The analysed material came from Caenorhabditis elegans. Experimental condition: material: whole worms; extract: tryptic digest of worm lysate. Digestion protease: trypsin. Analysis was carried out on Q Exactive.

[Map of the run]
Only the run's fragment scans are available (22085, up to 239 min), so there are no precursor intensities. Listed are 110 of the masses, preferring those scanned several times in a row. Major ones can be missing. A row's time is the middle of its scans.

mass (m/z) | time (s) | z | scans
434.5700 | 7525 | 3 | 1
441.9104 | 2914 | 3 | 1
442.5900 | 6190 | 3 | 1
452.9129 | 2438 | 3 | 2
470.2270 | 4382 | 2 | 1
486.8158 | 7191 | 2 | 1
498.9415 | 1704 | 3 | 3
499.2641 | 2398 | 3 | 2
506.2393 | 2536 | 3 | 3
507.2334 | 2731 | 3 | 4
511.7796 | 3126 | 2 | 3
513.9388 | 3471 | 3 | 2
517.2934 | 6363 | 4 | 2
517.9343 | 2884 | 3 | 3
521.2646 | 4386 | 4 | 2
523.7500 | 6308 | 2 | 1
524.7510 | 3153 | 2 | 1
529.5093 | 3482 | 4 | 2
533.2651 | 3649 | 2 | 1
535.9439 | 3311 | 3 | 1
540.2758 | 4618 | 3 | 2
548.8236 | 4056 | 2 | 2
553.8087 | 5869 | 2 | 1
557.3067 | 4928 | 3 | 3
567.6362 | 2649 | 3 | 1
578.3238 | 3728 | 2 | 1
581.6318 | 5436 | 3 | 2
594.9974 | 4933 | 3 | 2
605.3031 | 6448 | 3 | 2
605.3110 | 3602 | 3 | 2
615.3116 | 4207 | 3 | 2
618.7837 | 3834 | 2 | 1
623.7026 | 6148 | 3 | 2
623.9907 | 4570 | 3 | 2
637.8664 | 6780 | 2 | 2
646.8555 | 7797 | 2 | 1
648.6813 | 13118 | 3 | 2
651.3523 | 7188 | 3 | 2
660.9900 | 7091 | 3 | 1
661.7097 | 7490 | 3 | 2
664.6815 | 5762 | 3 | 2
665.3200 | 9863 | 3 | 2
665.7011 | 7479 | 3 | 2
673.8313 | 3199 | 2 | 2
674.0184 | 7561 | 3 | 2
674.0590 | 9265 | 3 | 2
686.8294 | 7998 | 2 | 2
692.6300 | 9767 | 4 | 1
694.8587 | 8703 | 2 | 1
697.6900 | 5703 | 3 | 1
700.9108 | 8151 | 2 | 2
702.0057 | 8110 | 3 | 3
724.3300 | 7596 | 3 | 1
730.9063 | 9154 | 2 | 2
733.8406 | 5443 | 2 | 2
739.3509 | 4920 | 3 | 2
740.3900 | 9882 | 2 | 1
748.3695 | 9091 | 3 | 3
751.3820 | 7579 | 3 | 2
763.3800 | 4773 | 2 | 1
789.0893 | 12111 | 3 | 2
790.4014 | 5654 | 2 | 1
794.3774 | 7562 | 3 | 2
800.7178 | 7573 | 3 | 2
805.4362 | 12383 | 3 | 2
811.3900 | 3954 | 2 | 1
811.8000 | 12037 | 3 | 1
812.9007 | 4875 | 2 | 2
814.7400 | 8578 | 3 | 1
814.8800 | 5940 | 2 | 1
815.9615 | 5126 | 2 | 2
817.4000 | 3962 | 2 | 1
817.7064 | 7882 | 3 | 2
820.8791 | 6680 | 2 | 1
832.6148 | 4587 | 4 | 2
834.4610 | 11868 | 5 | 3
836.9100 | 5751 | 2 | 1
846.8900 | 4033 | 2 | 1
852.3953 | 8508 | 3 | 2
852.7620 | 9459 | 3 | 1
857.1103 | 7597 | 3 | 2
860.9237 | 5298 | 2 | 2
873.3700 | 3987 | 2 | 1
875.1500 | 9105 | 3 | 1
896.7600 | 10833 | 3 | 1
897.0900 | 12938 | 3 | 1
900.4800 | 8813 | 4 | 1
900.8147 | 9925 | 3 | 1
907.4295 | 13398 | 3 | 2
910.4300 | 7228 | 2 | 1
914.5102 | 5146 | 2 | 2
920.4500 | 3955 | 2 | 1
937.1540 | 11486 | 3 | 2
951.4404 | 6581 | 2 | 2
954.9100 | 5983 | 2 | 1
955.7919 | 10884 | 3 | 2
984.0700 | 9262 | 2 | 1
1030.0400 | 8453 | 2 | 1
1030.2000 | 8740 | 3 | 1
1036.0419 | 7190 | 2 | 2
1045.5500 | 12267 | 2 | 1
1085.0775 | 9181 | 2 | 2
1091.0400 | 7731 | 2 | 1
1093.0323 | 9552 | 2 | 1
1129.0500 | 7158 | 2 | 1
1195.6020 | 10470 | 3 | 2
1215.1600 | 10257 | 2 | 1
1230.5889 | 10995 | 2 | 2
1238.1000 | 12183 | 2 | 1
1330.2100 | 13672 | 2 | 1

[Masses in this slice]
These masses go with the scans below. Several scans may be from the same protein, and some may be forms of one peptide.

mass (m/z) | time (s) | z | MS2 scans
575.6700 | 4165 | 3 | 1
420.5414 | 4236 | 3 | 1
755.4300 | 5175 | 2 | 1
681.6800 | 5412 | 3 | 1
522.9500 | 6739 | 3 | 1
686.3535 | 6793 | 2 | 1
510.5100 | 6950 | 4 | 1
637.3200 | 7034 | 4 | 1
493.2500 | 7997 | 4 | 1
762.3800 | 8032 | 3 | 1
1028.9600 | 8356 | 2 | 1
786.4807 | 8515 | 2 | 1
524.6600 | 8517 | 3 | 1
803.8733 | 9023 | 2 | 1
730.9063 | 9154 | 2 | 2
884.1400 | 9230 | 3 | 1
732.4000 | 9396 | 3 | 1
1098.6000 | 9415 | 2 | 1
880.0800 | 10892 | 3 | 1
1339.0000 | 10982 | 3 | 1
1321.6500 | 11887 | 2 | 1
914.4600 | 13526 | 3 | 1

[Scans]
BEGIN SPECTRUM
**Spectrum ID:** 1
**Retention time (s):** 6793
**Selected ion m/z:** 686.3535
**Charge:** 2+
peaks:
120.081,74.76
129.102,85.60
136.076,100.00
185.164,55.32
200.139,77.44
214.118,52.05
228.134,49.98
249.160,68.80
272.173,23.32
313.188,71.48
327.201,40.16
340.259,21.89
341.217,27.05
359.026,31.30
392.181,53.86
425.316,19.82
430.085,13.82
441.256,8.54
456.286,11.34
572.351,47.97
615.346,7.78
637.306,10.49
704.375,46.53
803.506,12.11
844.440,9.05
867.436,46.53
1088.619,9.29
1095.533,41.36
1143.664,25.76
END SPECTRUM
Hits:
1. IYDLYTTMVPR (confidence 99%)
Annotation: 136.076 (Imm-Y); 249.160 (a2); 272.173 (y2); 392.181 (b3); 704.375 (y6); 867.436 (y7)

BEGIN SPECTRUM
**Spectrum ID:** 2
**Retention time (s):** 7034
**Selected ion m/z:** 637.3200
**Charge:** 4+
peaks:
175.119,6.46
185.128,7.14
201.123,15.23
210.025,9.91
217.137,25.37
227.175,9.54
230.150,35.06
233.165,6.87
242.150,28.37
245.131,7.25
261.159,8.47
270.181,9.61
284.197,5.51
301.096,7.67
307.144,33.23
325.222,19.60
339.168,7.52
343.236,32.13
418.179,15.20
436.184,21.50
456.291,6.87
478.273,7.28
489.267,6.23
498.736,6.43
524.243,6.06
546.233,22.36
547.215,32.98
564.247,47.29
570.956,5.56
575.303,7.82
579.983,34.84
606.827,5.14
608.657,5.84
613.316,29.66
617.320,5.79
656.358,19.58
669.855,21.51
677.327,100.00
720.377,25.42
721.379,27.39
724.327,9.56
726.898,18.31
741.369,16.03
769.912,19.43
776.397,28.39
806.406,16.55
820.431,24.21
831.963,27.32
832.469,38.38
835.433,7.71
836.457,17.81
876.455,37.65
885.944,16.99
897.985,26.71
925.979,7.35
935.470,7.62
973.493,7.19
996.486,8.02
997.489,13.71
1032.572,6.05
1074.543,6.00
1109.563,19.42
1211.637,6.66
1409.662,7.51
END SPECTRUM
Hits:
1. TKLPYEQLDHIIC(+57.02)GTVIQEC(+57.02)K picked at isotope +1 (confidence 40%)
2. TKLPYEQ(+0.98)LDHIIC(+57.02)GTVIQEC(+57.02)K (confidence 5%)
3. anything else (confidence 55%)
Either deamidation, or the instrument picked a heavier isotope.
Annotation, taking the likeliest candidate: 201.123 (internal TV); 227.175 (internal II); 230.150 (b2); 242.150 (internal QL); 307.144 (y2); 325.222 (b3-H2O); 339.168 (y5++); 343.236 (b3); 418.179 (y3-H2O); 436.184 (y3); 478.273 (b8-H2O++); 546.233 (y4-H2O); 547.215 (y4-NH3); 564.247 (y4); 613.316 (b10++); 669.855 (b11++); 677.327 (y5); 776.397 (y6); 806.406 (b13++); 876.455 (b15-H2O++); 925.979 (b16-H2O++)

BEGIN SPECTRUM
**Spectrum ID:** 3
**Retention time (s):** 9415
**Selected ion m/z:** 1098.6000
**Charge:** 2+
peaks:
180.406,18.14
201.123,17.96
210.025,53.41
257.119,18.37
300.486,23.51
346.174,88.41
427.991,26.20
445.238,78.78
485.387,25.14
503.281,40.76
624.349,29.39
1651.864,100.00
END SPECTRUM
Hits:
1. TPFVVSGTVFKDLMAVDLQK picked at isotope +1 (confidence 60%)
2. anything else (confidence 40%)
Annotation: 201.123 (internal TV); 346.174 (b3); 445.238 (b4); 503.281 (y4); 1651.864 (y15)

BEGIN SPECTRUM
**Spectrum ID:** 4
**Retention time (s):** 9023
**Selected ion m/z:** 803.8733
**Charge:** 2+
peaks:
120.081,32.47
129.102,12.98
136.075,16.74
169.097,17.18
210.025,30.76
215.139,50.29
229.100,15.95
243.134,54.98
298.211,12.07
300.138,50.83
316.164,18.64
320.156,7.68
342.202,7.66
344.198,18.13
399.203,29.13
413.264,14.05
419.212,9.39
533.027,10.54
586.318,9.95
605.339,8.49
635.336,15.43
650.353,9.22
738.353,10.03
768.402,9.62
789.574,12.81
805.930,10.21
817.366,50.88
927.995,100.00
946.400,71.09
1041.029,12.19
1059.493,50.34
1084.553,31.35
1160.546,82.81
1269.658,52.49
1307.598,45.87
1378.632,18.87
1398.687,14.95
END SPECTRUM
Hits:
1. MPAFTIESMFYNR (confidence 99%)
Annotation: 120.081 (Imm-F); 136.075 (Imm-Y); 169.097 (internal PA); 215.139 (internal TI); 229.100 (b2); 243.134 (internal IE); 300.138 (b3); 316.164 (internal PAF); 738.353 (y12++); 817.366 (y6); 946.400 (y7); 1059.493 (y8); 1160.546 (y9); 1307.598 (y10); 1378.632 (y11)

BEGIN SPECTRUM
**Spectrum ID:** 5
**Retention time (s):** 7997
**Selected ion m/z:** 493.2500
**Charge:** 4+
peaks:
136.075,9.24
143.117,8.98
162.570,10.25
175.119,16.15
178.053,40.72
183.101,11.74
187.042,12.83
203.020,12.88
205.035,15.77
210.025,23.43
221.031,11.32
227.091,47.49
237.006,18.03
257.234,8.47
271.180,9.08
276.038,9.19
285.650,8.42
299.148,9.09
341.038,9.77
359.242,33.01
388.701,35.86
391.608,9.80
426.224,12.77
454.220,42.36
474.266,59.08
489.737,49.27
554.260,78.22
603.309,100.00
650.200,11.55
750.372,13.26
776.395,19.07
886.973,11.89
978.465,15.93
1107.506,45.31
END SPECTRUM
Hits:
1. GHARPWAMAELFEDALR (confidence 99%)
Annotation: 175.119 (y1); 271.180 (y2-NH3); 359.242 (y3); 388.701 (b7++); 454.220 (b8++); 474.266 (y4); 489.737 (b9++); 554.260 (b10++); 603.309 (y5); 750.372 (y6); 776.395 (b7); 978.465 (b9); 1107.506 (b10)

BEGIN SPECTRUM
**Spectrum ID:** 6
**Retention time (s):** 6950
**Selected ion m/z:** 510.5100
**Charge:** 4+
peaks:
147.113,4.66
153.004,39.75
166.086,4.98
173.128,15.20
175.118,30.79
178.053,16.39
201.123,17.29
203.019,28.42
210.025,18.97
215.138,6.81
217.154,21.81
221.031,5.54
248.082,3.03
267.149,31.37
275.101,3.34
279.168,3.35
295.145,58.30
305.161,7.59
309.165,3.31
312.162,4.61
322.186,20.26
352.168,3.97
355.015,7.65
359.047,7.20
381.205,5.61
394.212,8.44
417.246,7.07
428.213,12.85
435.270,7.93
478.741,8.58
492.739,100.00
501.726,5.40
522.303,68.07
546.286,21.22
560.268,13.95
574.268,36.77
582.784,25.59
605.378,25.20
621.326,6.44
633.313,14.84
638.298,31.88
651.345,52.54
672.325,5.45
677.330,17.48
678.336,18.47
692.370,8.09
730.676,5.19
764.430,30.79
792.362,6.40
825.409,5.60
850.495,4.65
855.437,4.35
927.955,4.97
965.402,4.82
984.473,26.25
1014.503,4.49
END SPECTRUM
Hits:
1. HMRPGLYEYQLESLFR (confidence 99%)
Annotation: 173.128 (internal SL-CO); 175.118 (y1); 201.123 (internal SL); 305.161 (y2-NH3); 322.186 (y2); 428.213 (b7++); 435.270 (y3); 492.739 (b8++); 522.303 (y4); 560.268 (internal PGLYE); 574.268 (b9++); 638.298 (b10++); 651.345 (y5); 692.370 (b6); 764.430 (y6); 855.437 (b7); 984.473 (b8)

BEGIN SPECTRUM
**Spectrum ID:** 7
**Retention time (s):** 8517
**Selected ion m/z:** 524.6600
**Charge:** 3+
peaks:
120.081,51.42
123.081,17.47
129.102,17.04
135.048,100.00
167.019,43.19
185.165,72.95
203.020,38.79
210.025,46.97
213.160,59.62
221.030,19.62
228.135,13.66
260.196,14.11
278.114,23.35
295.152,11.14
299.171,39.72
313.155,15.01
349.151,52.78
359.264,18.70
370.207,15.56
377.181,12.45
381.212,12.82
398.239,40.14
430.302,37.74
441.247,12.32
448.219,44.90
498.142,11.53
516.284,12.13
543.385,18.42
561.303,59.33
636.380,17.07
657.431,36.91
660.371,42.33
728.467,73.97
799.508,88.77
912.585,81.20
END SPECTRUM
Hits:
1. IVYNAVLAANLAVLK (confidence 90%)
Annotation: 129.102 (y1-H2O); 185.165 (a2); 213.160 (b2); 228.135 (internal NL); 260.196 (y2); 278.114 (internal YN); 299.171 (internal ANL); 349.151 (internal YNA); 359.264 (y3); 370.207 (internal LAAN); 377.181 (internal VYN); 398.239 (internal NAVL); 430.302 (y4); 448.219 (internal VYNA); 543.385 (y5); 561.303 (b5); 657.431 (y6); 660.371 (b6); 728.467 (y7); 799.508 (y8); 912.585 (y9)

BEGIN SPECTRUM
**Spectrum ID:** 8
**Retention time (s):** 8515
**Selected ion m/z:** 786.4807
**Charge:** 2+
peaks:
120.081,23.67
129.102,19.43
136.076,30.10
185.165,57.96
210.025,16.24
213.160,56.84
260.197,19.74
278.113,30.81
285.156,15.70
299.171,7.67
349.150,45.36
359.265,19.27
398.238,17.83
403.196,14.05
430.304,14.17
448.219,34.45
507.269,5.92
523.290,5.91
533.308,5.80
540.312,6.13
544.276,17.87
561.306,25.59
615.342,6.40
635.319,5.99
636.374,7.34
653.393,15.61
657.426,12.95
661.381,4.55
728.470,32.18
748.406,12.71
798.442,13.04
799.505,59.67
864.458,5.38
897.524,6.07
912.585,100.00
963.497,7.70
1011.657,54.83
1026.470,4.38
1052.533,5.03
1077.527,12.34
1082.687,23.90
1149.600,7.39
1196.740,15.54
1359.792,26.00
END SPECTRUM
Same neutral mass as scan 7, in a different charge state and at about the same time. The peaks in common include that scan's b5, y2, y3, y4, y6, y7, y8 and y9.
Hits:
1. IVYNAVLAANLAVLK (confidence 99%)
Annotation: 129.102 (y1-H2O); 136.076 (Imm-Y); 185.165 (a2); 213.160 (b2); 260.197 (y2); 278.113 (internal YN); 285.156 (internal NAV); 299.171 (internal ANL); 349.150 (internal YNA); 359.265 (y3); 398.238 (internal NAVL); 430.304 (y4); 448.219 (internal VYNA); 533.308 (a5); 544.276 (b5-NH3); 561.306 (b5); 657.426 (y6); 728.470 (y7); 799.505 (y8); 897.524 (b9-H2O); 912.585 (y9); 1011.657 (y10); 1082.687 (y11); 1196.740 (y12); 1359.792 (y13)

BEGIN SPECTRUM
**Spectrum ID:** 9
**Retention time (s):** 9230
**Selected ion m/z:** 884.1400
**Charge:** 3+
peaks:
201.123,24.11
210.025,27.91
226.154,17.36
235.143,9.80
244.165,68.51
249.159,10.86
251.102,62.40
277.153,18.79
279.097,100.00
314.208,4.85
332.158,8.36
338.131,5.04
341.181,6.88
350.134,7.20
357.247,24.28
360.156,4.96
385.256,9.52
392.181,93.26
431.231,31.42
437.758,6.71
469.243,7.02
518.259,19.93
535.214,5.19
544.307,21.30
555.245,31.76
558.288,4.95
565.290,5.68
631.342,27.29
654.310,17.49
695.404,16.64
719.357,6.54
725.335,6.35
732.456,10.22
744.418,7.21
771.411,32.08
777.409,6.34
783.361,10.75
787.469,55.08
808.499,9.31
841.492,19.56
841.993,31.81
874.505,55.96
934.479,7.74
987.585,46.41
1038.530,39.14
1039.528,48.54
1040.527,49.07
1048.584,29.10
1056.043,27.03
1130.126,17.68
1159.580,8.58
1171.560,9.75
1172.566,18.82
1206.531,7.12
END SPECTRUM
Hits:
1. DYLYVAQDPKDQ(+0.98)LLLSPAYVIPK (confidence 55%)
2. DYLYVAQ(+0.98)DPKDQLLLSPAYVIPK (confidence 30%)
3. anything else (confidence 15%)
The fragments leave the site open.
Annotation, taking the likeliest candidate: 201.123 (internal LS); 226.154 (y2-H2O); 244.165 (y2); 249.159 (internal YL-CO); 251.102 (a2); 277.153 (internal YL); 279.097 (b2); 314.208 (internal LLS); 332.158 (internal PAY); 341.181 (internal DPK); 357.247 (y3); 392.181 (b3); 431.231 (internal PAYV); 437.758 (y8++); 469.243 (internal QDPK); 555.245 (b4); 654.310 (b5); 787.469 (y7); 841.993 (y15++); 874.505 (y8); 987.585 (y9); 1048.584 (y19++); 1130.126 (y20++)

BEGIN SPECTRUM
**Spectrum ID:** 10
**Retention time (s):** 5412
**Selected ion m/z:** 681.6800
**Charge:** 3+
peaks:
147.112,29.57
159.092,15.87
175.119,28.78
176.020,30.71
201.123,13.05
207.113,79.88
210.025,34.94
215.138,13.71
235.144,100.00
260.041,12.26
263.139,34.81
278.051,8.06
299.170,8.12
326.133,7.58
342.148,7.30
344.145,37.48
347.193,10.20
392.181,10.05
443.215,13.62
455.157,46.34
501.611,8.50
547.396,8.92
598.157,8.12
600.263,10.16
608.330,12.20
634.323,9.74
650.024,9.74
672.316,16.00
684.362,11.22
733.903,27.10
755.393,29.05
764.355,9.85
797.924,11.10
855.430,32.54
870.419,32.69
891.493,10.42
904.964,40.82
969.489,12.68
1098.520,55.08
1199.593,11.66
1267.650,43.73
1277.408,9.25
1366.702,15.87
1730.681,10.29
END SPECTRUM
Hits:
1. YAVDEVVFNDKTTTIAEK (confidence 90%)
Annotation: 147.112 (y1); 207.113 (a2); 326.133 (internal VDE-H2O); 344.145 (internal VDE); 347.193 (y3); 443.215 (internal VDEV); 634.323 (y11++); 797.924 (y14++); 855.430 (y15++); 904.964 (y16++); 1267.650 (y11); 1366.702 (y12)

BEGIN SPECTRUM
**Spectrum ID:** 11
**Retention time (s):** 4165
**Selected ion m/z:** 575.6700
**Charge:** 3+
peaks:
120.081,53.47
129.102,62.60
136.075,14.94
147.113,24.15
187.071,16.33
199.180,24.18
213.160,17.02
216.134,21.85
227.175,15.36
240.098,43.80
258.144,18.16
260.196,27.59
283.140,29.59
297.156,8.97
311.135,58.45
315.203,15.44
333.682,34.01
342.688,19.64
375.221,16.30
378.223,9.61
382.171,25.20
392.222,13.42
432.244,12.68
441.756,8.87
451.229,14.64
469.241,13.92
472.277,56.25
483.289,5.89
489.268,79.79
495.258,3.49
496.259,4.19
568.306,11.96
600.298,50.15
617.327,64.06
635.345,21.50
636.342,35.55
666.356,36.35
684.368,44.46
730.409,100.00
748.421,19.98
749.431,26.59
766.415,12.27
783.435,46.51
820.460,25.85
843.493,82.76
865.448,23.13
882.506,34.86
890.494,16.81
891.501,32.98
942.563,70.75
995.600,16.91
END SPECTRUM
Hits:
1. SKVPANSVVLLQGGVEK (confidence 99%)
Annotation: 129.102 (y1-H2O); 147.113 (y1); 199.180 (internal LL-CO); 213.160 (internal VL); 216.134 (b2); 227.175 (internal LL); 258.144 (y2-H2O); 283.140 (internal PAN); 315.203 (b3); 333.682 (b7-H2O++); 342.688 (b7++); 375.221 (y3); 392.222 (b8++); 432.244 (y4); 441.756 (b9++); 469.241 (internal PANSV); 483.289 (b5); 489.268 (y5); 568.306 (internal PANSVV); 600.298 (y6-NH3); 617.327 (y6); 666.356 (b7-H2O); 684.368 (b7); 730.409 (y7); 766.415 (b8-NH3); 783.435 (b8); 843.493 (y8); 882.506 (b9); 942.563 (y9)

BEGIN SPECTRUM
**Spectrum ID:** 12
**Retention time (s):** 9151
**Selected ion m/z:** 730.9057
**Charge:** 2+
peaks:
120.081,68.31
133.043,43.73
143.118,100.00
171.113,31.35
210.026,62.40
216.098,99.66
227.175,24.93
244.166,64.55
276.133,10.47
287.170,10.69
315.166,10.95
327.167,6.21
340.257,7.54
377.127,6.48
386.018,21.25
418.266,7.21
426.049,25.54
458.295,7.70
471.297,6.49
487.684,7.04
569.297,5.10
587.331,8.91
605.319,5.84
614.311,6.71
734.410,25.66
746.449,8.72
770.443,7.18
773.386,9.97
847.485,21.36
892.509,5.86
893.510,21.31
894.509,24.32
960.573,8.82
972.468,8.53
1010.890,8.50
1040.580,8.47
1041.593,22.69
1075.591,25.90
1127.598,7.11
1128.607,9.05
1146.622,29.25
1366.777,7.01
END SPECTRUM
Hits:
1. SGAVADLLFETLPK (confidence 99%)
Annotation: 120.081 (Imm-F); 143.118 (internal AV-CO); 171.113 (internal AV); 216.098 (b3); 227.175 (internal LL); 244.166 (y2); 287.170 (a4); 315.166 (b4); 458.295 (y4); 587.331 (y5); 614.311 (b7); 734.410 (y6); 847.485 (y7); 960.573 (y8); 1075.591 (y9); 1146.622 (y10)

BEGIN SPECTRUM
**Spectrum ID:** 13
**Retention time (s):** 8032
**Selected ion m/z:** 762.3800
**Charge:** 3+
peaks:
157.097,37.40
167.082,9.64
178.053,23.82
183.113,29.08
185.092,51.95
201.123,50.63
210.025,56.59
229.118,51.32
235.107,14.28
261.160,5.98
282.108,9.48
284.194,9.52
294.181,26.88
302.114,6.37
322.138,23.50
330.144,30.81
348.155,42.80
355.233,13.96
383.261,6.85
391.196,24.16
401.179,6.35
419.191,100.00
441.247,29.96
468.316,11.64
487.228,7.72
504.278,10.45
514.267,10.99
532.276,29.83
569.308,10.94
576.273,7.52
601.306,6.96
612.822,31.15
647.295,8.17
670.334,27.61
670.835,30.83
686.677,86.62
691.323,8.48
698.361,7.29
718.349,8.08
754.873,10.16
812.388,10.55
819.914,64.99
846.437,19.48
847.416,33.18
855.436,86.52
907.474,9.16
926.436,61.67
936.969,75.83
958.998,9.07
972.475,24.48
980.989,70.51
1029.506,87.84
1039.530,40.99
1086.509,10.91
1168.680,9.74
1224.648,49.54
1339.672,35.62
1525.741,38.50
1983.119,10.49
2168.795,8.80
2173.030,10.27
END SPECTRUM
Hits:
1. LDPSYAIWDGKINNEQFFK (confidence 99%)
Annotation: 157.097 (internal PS-CO); 167.082 (internal PS-H2O); 185.092 (internal PS); 201.123 (a2); 229.118 (b2); 235.107 (internal YA); 294.181 (y2); 302.114 (internal WD); 322.138 (internal SYA); 330.144 (internal PSY-H2O); 348.155 (internal PSY); 419.191 (internal PSYA); 441.247 (y3); 487.228 (internal WDGK); 532.276 (internal PSYAI); 569.308 (y4); 576.273 (b5); 612.822 (y10++); 647.295 (b6); 670.334 (y11++); 670.835 (y11++ 13C); 698.361 (y5); 754.873 (y12-NH3++); 812.388 (y6); 819.914 (y13++); 846.437 (y14-H2O++); 855.436 (y14++); 926.436 (y7); 936.969 (y15++); 1039.530 (y8); 1086.509 (y18++); 1224.648 (y10); 1339.672 (y11); 1525.741 (y12)

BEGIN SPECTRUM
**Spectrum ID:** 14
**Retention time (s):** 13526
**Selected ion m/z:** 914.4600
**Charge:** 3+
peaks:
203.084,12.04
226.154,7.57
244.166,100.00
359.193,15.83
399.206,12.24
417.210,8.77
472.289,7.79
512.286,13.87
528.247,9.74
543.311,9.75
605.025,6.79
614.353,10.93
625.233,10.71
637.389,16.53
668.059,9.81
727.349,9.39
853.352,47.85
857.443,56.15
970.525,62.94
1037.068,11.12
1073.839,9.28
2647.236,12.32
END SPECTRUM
Hits:
1. MAITIEPGC(+57.02)YFIDFLLNEALADPK (confidence 90%)
Annotation: 203.084 (b2); 226.154 (y2-H2O); 244.166 (y2); 359.193 (y3); 399.206 (b4-H2O); 417.210 (b4); 512.286 (b5-H2O); 543.311 (y5); 614.353 (y6); 857.443 (y8); 970.525 (y9)

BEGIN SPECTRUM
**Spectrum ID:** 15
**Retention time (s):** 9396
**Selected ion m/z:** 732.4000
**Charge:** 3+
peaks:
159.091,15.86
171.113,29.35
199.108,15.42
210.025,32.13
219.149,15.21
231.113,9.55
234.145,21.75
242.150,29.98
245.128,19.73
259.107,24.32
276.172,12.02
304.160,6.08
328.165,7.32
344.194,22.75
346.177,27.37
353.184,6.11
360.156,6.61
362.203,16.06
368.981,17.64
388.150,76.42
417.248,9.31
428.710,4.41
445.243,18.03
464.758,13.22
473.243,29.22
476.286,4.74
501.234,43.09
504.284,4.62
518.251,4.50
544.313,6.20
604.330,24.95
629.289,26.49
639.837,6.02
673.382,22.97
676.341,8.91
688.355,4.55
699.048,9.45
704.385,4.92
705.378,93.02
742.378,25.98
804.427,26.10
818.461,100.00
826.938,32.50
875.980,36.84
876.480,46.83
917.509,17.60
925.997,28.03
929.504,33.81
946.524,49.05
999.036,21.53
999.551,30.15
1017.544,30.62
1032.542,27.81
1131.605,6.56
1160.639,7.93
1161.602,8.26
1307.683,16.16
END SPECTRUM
Hits:
1. TPFVVSGTVFKDLMAVDLQK (confidence 99%)
Annotation: 171.113 (a2); 199.108 (b2); 328.165 (b3-H2O); 344.194 (internal PFV); 346.177 (b3); 360.156 (internal DLM); 417.248 (a4); 445.243 (b4); 476.286 (internal TVFK); 544.313 (b5); 639.837 (b12++); 673.382 (y6); 688.355 (b7); 804.427 (y7); 875.980 (y16++); 876.480 (y16++ 13C); 917.509 (y8); 999.036 (y18++); 1017.544 (b10-H2O); 1032.542 (y9); 1160.639 (y10); 1307.683 (y11)

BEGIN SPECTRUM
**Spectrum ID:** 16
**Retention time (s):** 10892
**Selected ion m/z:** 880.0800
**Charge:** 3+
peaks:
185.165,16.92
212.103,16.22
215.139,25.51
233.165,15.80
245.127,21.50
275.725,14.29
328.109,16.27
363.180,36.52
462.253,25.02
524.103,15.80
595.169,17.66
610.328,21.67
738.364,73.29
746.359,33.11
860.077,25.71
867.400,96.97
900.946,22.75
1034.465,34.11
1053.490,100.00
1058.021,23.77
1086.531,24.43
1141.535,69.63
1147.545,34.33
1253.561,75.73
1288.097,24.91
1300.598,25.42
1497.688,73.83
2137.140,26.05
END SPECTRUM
Hits:
1. LVTYYNSSNVPFAEWEEFVGMR (confidence 90%)
Annotation: 185.165 (a2); 245.127 (internal PF); 363.180 (y3); 462.253 (y4); 738.364 (y6); 867.400 (y7); 1053.490 (y8); 1141.535 (b10); 1253.561 (y10); 1497.688 (y12)

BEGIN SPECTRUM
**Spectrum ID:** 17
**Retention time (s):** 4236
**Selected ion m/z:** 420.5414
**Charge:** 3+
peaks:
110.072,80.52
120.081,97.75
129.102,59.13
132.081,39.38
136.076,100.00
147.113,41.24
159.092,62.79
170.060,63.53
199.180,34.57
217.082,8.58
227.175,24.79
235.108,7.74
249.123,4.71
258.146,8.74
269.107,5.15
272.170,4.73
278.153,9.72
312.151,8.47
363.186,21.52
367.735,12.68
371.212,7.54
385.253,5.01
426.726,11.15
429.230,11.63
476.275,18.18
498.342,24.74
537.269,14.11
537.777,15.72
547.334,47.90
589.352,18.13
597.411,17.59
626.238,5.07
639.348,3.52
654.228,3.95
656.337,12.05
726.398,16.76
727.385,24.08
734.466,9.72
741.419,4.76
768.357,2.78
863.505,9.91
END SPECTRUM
Hits:
1. WTDMHILSEK (confidence 99%)
Annotation: 110.072 (Imm-H); 129.102 (y1-H2O); 147.113 (y1); 159.092 (Imm-W); 258.146 (y2-H2O); 363.186 (y3); 429.230 (y7++); 476.275 (y4); 537.269 (y9++); 589.352 (y5)

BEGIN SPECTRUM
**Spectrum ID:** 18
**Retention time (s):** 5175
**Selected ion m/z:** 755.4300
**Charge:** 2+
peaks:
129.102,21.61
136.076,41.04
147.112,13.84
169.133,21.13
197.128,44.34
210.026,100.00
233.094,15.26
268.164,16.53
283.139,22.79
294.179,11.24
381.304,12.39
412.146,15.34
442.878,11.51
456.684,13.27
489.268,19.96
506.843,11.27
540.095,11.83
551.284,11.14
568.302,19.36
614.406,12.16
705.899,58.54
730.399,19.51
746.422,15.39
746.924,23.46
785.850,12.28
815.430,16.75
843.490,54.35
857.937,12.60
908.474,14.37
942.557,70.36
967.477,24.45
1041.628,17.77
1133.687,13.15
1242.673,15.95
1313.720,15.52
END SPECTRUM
Relative to scan 11, the neutral mass is about 215.14 Da lighter. Recurring here: scan 11's y1, y5, y7, y8 and y9. Moved by the same mass: scan 11's b8 to 568.302 (b6 here).
Hits:
1. VPANSVVLLQGGVEK (confidence 90%)
Annotation: 129.102 (y1-H2O); 147.112 (y1); 169.133 (a2); 197.128 (b2); 268.164 (b3); 283.139 (internal PAN); 489.268 (y5); 551.284 (b6-NH3); 568.302 (b6); 705.899 (y14++); 730.399 (y7); 746.422 (p-H2O++); 746.924 (p-NH3++); 843.490 (y8); 942.557 (y9); 1041.628 (y10)

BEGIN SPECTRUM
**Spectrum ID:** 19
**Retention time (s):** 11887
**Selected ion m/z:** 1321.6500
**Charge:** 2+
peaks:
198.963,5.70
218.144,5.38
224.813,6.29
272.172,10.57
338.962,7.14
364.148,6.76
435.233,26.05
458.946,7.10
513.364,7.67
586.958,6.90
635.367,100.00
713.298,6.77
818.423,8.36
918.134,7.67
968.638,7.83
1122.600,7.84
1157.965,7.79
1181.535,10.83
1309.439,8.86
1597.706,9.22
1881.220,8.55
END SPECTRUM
Hits:
1. AYELLDLLLDETASSGDEATVYPR picked at isotope +1 (confidence 90%)
Annotation: 272.172 (y2); 364.148 (b3); 435.233 (y3); 818.423 (b7); 1181.535 (y11); 1597.706 (y15)

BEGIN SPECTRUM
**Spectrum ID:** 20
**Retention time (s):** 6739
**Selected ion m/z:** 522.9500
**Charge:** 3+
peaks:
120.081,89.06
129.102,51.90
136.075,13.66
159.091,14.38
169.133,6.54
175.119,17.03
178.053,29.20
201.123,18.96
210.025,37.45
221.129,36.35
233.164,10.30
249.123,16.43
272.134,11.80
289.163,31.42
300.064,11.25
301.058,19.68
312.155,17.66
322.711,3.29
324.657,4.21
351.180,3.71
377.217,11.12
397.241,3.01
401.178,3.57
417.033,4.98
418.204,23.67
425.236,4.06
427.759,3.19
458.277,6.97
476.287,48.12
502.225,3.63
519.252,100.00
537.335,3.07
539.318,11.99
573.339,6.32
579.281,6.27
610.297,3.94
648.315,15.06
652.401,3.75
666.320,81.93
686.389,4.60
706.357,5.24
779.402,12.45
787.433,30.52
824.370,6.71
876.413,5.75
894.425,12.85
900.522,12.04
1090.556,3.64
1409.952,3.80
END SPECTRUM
Hits:
1. TFKVPVDLFTENR picked at isotope +1 (confidence 99%)
Annotation: 120.081 (Imm-F); 175.119 (y1); 221.129 (a2); 249.123 (b2); 272.134 (y2-NH3); 289.163 (y2); 312.155 (internal PVD); 324.657 (y5-H2O++); 377.217 (b3); 401.178 (y3-NH3); 418.204 (y3); 425.236 (internal PVDL); 458.277 (b4-H2O); 476.287 (b4); 502.225 (y4-NH3); 519.252 (y4); 573.339 (b5); 648.315 (y5-H2O); 666.320 (y5); 779.402 (y6); 787.433 (b7); 876.413 (y7-H2O); 894.425 (y7); 900.522 (b8); 1090.556 (y9)

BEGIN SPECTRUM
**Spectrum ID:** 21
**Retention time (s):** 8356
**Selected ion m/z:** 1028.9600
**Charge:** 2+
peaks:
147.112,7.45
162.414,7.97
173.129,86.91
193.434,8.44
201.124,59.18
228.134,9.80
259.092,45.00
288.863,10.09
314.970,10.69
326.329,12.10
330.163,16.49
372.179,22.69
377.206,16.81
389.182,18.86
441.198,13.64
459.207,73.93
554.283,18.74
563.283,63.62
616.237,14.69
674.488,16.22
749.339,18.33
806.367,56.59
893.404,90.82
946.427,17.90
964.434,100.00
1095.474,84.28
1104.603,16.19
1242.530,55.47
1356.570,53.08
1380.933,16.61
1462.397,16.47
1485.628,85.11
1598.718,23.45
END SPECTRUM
Hits:
1. TVEEIENFMASGGEWTEK (confidence 99%)
Annotation: 147.112 (y1); 173.129 (a2); 201.124 (b2); 259.092 (internal EE); 330.163 (b3); 377.206 (y3); 441.198 (b4-H2O); 459.207 (b4); 554.283 (b5-H2O); 563.283 (y4); 749.339 (y6); 806.367 (y7); 893.404 (y8); 946.427 (y9-H2O); 964.434 (y9); 1095.474 (y10); 1242.530 (y11); 1356.570 (y12); 1485.628 (y13); 1598.718 (y14)

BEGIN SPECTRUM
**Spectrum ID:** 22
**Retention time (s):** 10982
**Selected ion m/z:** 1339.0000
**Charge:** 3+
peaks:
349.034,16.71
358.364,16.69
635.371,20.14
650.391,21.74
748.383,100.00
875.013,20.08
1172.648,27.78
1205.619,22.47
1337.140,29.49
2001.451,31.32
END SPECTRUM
Hits:
1. SPTDLLNALSETVGPDTTAPHFAYIDDPITIPSTQSTK picked at isotope +1 (confidence 45%)
2. SPTDLLN(+0.98)ALSETVGPDTTAPHFAYIDDPITIPSTQSTK (confidence 15%)
3. anything else (confidence 40%)
Either deamidation, or the instrument picked a heavier isotope.
Annotation, taking the likeliest candidate: 748.383 (y7); 1172.648 (y11); 1337.140 (y25++)

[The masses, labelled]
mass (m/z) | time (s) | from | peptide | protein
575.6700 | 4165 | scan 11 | SKVPANSVVLLQGGVEK | Xaa-Pro dipeptidase (O44995)
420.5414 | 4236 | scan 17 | WTDMHILSEK | Xaa-Pro dipeptidase (O44995)
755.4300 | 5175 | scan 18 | VPANSVVLLQGGVEK | Xaa-Pro dipeptidase (O44995)
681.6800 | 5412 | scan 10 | YAVDEVVFNDKTTTIAEK | Xaa-Pro dipeptidase (O44995)
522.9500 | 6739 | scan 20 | TFKVPVDLFTENR picked at isotope +1 | Xaa-Pro dipeptidase (O44995)
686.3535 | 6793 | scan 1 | IYDLYTTMVPR | let-630
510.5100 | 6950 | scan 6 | HMRPGLYEYQLESLFR | Xaa-Pro dipeptidase (O44995)
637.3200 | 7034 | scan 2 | TKLPYEQLDHIIC(+57.02)GTVIQEC(+57.02)K picked at isotope +1 (only a guess) | hadb-1, if the peptide is right
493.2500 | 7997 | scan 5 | GHARPWAMAELFEDALR | let-630
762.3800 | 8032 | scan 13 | LDPSYAIWDGKINNEQFFK | Xaa-Pro dipeptidase (O44995)
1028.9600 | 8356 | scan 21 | TVEEIENFMASGGEWTEK | Xaa-Pro dipeptidase (O44995)
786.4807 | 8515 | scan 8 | IVYNAVLAANLAVLK | Xaa-Pro dipeptidase (O44995)
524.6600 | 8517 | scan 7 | IVYNAVLAANLAVLK | Xaa-Pro dipeptidase (O44995)
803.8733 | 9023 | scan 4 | MPAFTIESMFYNR | let-630
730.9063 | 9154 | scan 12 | SGAVADLLFETLPK | let-630
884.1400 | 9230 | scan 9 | DYLYVAQDPKDQ(+0.98)LLLSPAYVIPK (site uncertain) | hadb-1
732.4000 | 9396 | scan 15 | TPFVVSGTVFKDLMAVDLQK | hadb-1
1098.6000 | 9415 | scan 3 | TPFVVSGTVFKDLMAVDLQK picked at isotope +1 (uncertain) | hadb-1, if the peptide is right
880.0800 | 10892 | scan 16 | LVTYYNSSNVPFAEWEEFVGMR | let-630
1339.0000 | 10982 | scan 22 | SPTDLLNALSETVGPDTTAPHFAYIDDPITIPSTQSTK picked at isotope +1 (only a guess) | let-630, if the peptide is right
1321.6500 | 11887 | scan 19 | AYELLDLLLDETASSGDEATVYPR picked at isotope +1 | let-630
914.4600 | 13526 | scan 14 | MAITIEPGC(+57.02)YFIDFLLNEALADPK | Xaa-Pro dipeptidase (O44995)

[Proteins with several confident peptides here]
- Scans 1, 4, 5, 12, 16 and 19: 6 peptides of Small ribosomal subunit protein mS39 (let-630, Q9N584). These scans cover residues 164-185, 197-210, 416-428, 443-453 and 571-611 of its 664 residues. Scan 22 may belong here too.
- Scans 6, 7, 8, 10, 11, 13, 14, 17, 18, 20 and 21: 10 peptides of Xaa-Pro dipeptidase (CELE_K12C11.1, O44995). These scans cover residues 9-21, 30-46, 94-112, 115-132, 209-224, 301-315, 323-332, 405-428 and 469-486 of its 498 residues.
- Scans 9 and 15: 2 peptides of Probable 3-ketoacyl-CoA thiolase (hadb-1, P34255). These scans cover residues 34-53 and 313-335 of its 448 residues. Scans 2 and 3 may belong here too.